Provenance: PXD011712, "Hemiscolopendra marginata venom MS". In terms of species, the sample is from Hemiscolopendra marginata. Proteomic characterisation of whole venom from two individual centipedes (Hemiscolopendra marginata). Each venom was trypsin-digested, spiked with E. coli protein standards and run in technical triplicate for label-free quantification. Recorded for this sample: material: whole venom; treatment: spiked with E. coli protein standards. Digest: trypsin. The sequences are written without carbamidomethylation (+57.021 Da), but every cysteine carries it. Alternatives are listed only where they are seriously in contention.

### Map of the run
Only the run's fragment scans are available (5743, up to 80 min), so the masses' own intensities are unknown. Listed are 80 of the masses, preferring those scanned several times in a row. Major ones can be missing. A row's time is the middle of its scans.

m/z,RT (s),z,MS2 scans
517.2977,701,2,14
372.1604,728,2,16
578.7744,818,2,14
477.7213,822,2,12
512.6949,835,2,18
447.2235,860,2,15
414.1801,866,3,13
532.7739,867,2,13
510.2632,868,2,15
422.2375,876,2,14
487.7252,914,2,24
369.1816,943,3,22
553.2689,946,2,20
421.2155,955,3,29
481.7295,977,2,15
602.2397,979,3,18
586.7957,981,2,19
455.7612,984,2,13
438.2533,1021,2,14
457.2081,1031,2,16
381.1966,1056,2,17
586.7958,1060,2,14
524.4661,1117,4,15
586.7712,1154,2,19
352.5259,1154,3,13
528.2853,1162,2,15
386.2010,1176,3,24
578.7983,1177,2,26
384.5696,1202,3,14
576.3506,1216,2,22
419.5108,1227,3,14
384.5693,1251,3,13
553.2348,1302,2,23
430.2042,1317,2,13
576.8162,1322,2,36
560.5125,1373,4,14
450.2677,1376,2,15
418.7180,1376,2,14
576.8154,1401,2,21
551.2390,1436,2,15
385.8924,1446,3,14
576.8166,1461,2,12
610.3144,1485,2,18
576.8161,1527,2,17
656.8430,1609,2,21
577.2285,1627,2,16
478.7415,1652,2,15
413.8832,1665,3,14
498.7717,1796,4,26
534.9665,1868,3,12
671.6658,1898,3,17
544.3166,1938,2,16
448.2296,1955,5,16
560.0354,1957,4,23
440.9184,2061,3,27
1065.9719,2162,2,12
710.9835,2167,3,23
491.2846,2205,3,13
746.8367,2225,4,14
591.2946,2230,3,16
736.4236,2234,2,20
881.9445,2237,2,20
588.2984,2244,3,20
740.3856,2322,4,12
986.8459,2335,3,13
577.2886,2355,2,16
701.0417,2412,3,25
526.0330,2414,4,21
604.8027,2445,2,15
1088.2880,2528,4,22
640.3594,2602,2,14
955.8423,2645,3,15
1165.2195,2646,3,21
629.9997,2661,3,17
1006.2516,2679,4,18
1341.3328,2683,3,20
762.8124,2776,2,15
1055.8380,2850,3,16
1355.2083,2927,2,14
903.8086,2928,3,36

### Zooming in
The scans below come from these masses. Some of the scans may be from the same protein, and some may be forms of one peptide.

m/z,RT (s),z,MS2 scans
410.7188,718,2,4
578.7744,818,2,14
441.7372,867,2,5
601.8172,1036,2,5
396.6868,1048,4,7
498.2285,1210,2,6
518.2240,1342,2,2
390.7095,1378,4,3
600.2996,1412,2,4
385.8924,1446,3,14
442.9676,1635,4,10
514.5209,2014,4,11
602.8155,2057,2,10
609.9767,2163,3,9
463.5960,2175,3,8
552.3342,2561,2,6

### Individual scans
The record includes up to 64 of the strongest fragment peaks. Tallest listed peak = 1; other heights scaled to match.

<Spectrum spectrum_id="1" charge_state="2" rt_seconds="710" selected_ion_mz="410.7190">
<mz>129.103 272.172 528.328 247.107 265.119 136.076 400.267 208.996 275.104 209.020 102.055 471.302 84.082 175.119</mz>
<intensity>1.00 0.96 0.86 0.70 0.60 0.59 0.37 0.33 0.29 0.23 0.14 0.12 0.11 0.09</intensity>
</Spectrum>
Proposed peptide: EYGAKPR
How sure: confident
Alternatives: -
Peak assignments: {"y1": 175.12, "y2": 272.17, "y3": 400.27, "y4": 471.30, "y5": 528.33, "b2-H2O": 275.10, "a1": 102.06, "a2": 265.12, "immonium K-NH3": 84.08, "immonium Y": 136.08}

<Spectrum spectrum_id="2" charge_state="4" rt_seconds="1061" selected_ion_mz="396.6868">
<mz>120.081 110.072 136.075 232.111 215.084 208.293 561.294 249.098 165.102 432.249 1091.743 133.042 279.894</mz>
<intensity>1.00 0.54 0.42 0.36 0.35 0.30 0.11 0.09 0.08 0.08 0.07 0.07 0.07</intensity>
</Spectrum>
Proposed peptide: CVFQHSTYEERK
How sure: tentative
Alternatives: -
Peak assignments: {"y3": 432.25, "y4": 561.29, "a1": 133.04, "a2": 232.11, "immonium H": 110.07, "immonium F": 120.08, "immonium Y": 136.08}

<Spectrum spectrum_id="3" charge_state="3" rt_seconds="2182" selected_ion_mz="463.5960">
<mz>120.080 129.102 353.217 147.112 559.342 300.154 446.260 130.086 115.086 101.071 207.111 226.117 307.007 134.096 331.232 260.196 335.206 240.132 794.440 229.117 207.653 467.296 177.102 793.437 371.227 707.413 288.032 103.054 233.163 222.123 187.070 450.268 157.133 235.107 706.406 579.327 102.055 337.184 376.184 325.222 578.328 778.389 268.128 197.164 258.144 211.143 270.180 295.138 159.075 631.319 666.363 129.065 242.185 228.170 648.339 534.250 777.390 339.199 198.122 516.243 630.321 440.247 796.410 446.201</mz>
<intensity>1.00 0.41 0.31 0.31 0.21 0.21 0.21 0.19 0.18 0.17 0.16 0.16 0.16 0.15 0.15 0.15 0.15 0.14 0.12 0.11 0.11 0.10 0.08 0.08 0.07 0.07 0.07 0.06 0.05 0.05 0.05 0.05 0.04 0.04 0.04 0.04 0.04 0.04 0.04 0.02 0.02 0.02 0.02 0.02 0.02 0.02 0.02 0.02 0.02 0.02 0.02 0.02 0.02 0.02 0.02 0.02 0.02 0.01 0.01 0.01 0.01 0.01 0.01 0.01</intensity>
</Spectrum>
Proposed peptide: no reliable match

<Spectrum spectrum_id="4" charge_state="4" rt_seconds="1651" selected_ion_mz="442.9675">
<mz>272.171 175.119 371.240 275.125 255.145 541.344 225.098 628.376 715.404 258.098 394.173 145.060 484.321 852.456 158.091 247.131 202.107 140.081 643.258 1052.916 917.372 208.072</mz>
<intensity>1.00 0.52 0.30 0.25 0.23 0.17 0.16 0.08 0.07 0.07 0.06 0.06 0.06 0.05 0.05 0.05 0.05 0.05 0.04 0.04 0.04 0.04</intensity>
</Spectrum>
Proposed peptide: unassigned

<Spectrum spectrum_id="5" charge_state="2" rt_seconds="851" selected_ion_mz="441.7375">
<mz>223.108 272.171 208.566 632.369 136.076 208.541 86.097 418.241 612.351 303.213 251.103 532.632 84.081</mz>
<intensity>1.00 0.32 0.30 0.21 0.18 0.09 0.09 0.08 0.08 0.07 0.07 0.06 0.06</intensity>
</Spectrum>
Proposed peptide: SYTIDRK
How sure: fairly confident
Alternatives: -
Peak assignments: {"y2": 303.21, "y3": 418.24, "y5": 632.37, "b2": 251.10, "a2": 223.11, "immonium K-NH3": 84.08, "immonium L/I": 86.10, "immonium Y": 136.08}

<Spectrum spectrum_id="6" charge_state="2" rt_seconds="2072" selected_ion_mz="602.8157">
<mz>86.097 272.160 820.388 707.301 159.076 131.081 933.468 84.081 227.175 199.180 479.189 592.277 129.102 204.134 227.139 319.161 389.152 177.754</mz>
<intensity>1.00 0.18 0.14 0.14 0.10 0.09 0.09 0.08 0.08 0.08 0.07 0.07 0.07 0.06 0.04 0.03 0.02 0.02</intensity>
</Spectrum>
Proposed peptide: SAILLDLCDGK
How sure: confident
Alternatives: -
Peak assignments: {"y2": 204.13, "y3": 319.16, "y4": 479.19, "y5": 592.28, "y6": 707.30, "y7": 820.39, "y8": 933.47, "b2": 159.08, "b3": 272.16, "y1-H2O": 129.10, "a2": 131.08, "IL-CO internal": 199.18, "IL internal": 227.18, "immonium K-NH3": 84.08, "immonium L/I": 86.10}

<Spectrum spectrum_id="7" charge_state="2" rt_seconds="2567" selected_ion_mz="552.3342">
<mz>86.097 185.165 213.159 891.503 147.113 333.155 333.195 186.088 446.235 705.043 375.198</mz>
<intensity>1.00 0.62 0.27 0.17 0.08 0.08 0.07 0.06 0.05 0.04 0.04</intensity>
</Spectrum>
Proposed peptide: VLANFILWK
How sure: fairly confident
Alternatives: -
Peak assignments: {"y1": 147.11, "y2": 333.20, "y7": 891.50, "b2": 213.16, "a2": 185.17, "AN internal": 186.09, "ANF internal": 333.16, "immonium L/I": 86.10}

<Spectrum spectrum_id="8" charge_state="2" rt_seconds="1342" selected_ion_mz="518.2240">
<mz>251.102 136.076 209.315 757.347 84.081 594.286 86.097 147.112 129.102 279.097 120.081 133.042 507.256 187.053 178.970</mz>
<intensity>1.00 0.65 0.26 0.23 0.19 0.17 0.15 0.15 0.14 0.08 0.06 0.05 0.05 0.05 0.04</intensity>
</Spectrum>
Proposed peptide: DYYSSCLK
How sure: confident
Alternatives: -
Peak assignments: {"y1": 147.11, "y4": 507.26, "y5": 594.29, "y6": 757.35, "b2": 279.10, "y1-H2O": 129.10, "a2": 251.10, "immonium K-NH3": 84.08, "immonium L/I": 86.10, "immonium C(cam)": 133.04, "immonium Y": 136.08}

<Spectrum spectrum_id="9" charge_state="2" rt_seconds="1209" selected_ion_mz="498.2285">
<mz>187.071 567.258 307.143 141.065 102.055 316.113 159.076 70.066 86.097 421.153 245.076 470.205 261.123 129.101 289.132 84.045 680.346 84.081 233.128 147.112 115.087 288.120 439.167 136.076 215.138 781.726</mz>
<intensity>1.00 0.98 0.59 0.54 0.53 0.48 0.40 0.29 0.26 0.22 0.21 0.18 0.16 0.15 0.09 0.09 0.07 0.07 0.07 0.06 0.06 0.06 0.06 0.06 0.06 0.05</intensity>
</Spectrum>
Proposed peptide: ADELPYCK
How sure: confident
Alternatives: -
Peak assignments: {"y1": 147.11, "y2": 307.14, "y3": 470.21, "y4": 567.26, "y5": 680.35, "b2": 187.07, "b3": 316.11, "y1-H2O": 129.10, "y2-H2O": 289.13, "a2": 159.08, "a3": 288.12, "PY-CO internal": 233.13, "DE internal": 245.08, "PY internal": 261.12, "PYC internal": 421.15, "immonium P": 70.07, "immonium E-H2O": 84.05, "immonium K-NH3": 84.08, "immonium L/I": 86.10, "immonium E": 102.06, "immonium Y": 136.08}

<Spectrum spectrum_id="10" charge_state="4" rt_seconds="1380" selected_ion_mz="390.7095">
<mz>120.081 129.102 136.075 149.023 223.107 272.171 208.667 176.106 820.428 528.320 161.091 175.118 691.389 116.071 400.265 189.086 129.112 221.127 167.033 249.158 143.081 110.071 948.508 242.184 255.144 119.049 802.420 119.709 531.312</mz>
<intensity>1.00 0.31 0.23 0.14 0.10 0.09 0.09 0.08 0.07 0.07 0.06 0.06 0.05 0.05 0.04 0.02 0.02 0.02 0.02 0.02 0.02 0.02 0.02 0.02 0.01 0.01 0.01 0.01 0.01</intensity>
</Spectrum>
Relative to scan 1, the neutral mass is about 739.39 Da heavier. Recurring here: that scan's y1, y2, y3 and y5.
Proposed peptide: FTSYLKEYGAKPR
How sure: confident
Alternatives: -
Peak assignments: {"y1": 175.12, "y2": 272.17, "y3": 400.27, "y5": 528.32, "y6": 691.39, "y7": 820.43, "y8": 948.51, "y9^2": 531.31, "y2-NH3": 255.14, "y7-H2O": 802.42, "a2": 221.13, "TS-CO internal": 161.09, "TS internal": 189.09, "LK internal": 242.18, "immonium F": 120.08, "immonium R": 129.11, "immonium Y": 136.08}

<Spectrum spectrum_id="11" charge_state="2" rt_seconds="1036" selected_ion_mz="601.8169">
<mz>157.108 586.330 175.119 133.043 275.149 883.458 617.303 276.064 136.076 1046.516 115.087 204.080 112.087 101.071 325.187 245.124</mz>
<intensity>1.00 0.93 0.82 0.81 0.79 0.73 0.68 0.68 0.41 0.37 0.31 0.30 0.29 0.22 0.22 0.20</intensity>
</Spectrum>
Proposed peptide: RYPAEPQVSR
How sure: fairly confident
Alternatives: -
Peak assignments: {"y1": 175.12, "y5": 586.33, "y8": 883.46, "y9": 1046.52, "b5": 617.30, "y1-H2O": 157.11, "y2-NH3": 245.12, "PQV internal": 325.19, "immonium Q": 101.07, "immonium R-NH3": 112.09, "immonium Y": 136.08}

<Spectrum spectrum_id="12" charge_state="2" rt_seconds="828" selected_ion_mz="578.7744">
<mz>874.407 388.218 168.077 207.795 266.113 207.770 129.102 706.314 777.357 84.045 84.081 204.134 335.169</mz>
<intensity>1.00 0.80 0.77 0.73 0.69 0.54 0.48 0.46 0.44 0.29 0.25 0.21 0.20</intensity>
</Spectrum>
Proposed peptide: QGPPASACPSGK
How sure: fairly confident
Alternatives: -
Peak assignments: {"y2": 204.13, "y4": 388.22, "y7": 706.31, "y8": 777.36, "y9": 874.41, "y1-H2O": 129.10, "b2-H2O": 168.08, "b3-NH3": 266.11, "immonium Q-NH3": 84.05, "immonium K-NH3": 84.08}

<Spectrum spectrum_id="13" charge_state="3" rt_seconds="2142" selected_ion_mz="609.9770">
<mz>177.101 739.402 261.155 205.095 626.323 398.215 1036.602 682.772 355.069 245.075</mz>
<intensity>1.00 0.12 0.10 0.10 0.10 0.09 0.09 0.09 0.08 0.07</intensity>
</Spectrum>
Proposed peptide: GFDENTQALILDLHNK
How sure: fairly confident
Alternatives: -
Peak assignments: {"y2": 261.16, "y3": 398.22, "y5": 626.32, "y6": 739.40, "y9": 1036.60, "b2": 205.10, "a2": 177.10, "DE internal": 245.08}

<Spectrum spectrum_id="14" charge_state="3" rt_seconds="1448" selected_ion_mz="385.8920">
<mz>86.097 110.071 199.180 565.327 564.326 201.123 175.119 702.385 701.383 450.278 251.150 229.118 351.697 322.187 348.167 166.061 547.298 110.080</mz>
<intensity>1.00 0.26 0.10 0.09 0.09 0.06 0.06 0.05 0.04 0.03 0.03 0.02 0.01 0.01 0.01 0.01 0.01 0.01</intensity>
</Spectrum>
Proposed peptide: LLDLHNKFR
How sure: tentative
Alternatives: ILDIHNKFR (tentative)
These differ only by I and L, which have the same mass.
Peak assignments (top candidate): {"y1": 175.12, "y2": 322.19, "y3": 450.28, "y4": 564.33, "y5": 701.38, "y4-NH3": 547.30, "a2": 199.18, "LD-CO internal": 201.12, "LD internal": 229.12, "LH internal": 251.15, "immonium L/I": 86.10, "immonium H": 110.07}

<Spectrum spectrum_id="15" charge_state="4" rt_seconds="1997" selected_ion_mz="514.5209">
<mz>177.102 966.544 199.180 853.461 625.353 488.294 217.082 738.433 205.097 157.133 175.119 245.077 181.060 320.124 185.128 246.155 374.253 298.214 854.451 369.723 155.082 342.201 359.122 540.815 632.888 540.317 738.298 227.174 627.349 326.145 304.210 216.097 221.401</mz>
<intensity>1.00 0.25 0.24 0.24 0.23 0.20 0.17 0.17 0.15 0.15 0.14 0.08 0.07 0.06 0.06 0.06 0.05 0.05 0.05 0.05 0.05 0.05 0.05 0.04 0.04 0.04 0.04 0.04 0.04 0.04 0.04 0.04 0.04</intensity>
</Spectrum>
Against scan 13, this peptide measures about 227.15 Da heavier. The peaks in common include scan 13's b2. Shifted by that mass: that scan's y2 to 488.29 (y4 here), y3 to 625.35 (y5 here), y5 to 853.46 (y7 here), y6 to 966.54 (y8 here).
Proposed peptide: GFDENTQALILDLHNKAR
How sure: confident
Alternatives: -
Peak assignments: {"y1": 175.12, "y2": 246.16, "y3": 374.25, "y4": 488.29, "y5": 625.35, "y6": 738.43, "y6^2": 369.72, "y7": 853.46, "y8": 966.54, "y9^2": 540.32, "b2": 205.10, "b3": 320.12, "a2": 177.10, "AL-CO internal": 157.13, "AL internal": 185.13, "LI-CO internal": 199.18, "NT internal": 216.10, "DE-CO internal": 217.08, "LI internal": 227.17, "DE internal": 245.08, "ALI internal": 298.21, "ILD internal": 342.20, "DEN internal": 359.12, "y9^2 iso1": 540.82}

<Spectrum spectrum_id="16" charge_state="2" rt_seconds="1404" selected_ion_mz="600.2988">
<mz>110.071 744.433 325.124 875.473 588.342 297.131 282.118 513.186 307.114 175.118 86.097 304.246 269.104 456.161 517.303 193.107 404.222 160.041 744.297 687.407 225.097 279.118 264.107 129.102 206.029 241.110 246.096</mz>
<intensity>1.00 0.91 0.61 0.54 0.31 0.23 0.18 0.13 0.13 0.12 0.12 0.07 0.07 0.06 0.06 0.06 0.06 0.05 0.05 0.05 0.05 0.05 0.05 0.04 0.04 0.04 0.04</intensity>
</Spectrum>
Proposed peptide: GPNDERWGIR
How sure: tentative
Alternatives: -
Peak assignments: {"y1": 175.12, "y5": 687.41, "b5": 513.19, "immonium L/I": 86.10}

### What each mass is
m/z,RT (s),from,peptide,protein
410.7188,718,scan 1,EYGAKPR,Venom protein (A0A646QEX9)
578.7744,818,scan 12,QGPPASACPSGK,Cysteine-rich venom protein (A0A646QDZ6)
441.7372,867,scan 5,SYTIDRK,Venom protein (A0A646QEX9)
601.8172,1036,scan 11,RYPAEPQVSR,Cysteine-rich venom protein (A0A646QDZ8)
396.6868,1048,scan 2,CVFQHSTYEERK (uncertain),"Cysteine-rich venom protein (A0A646QDZ6), if the peptide is right"
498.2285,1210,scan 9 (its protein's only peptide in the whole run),ADELPYCK,Venom protein (A0A646QCA9) (rests on one peptide)
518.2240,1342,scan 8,DYYSSCLK,Neprilysin (A0A646QFK0)
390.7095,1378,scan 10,FTSYLKEYGAKPR,Venom protein (A0A646QEX9)
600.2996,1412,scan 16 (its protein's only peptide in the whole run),GPNDERWGIR (uncertain),"Purine nucleoside phosphorylase (A0A646QC77), if the peptide is right (rests on one peptide)"
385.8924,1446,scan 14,LLDLHNKFR (I or L uncertain),Cysteine-rich venom protein (A0A646QDZ6)
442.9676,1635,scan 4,no label,-
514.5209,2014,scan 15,GFDENTQALILDLHNKAR,Cysteine-rich venom protein (A0A646QGS6)
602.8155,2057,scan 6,SAILLDLCDGK,Cysteine-rich venom protein (A0A646QDZ8)
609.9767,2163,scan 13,GFDENTQALILDLHNK,Cysteine-rich venom protein (A0A646QGS6)
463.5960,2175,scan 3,no label,-
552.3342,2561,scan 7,VLANFILWK,Neprilysin (A0A646QFK0)

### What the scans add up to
- Scans 1, 5 and 10: 3 peptides of Venom protein (A0A646QEX9, Hemiscolopendra marginata). These scans cover residues 91-97 and 163-175 of its 527 residues.
- Scans 6 and 11: 2 peptides of Cysteine-rich venom protein (A0A646QDZ8, Hemiscolopendra marginata). These scans cover residues 76-86 and 94-103 of its 520 residues.
- Scans 7 and 8: 2 peptides of Neprilysin (A0A646QFK0, Hemiscolopendra marginata). These scans cover residues 126-133 and 333-341 of its 717 residues.
- Scans 12 and 14: 2 peptides of Cysteine-rich venom protein (A0A646QDZ6, Hemiscolopendra marginata). These scans cover residues 39-47 and 192-203 of its 212 residues. Scan 2 may belong here too.
- Scans 13 and 15: 2 peptides of Cysteine-rich venom protein (A0A646QGS6, Hemiscolopendra marginata). These scans cover residues 30-47 of its 210 residues.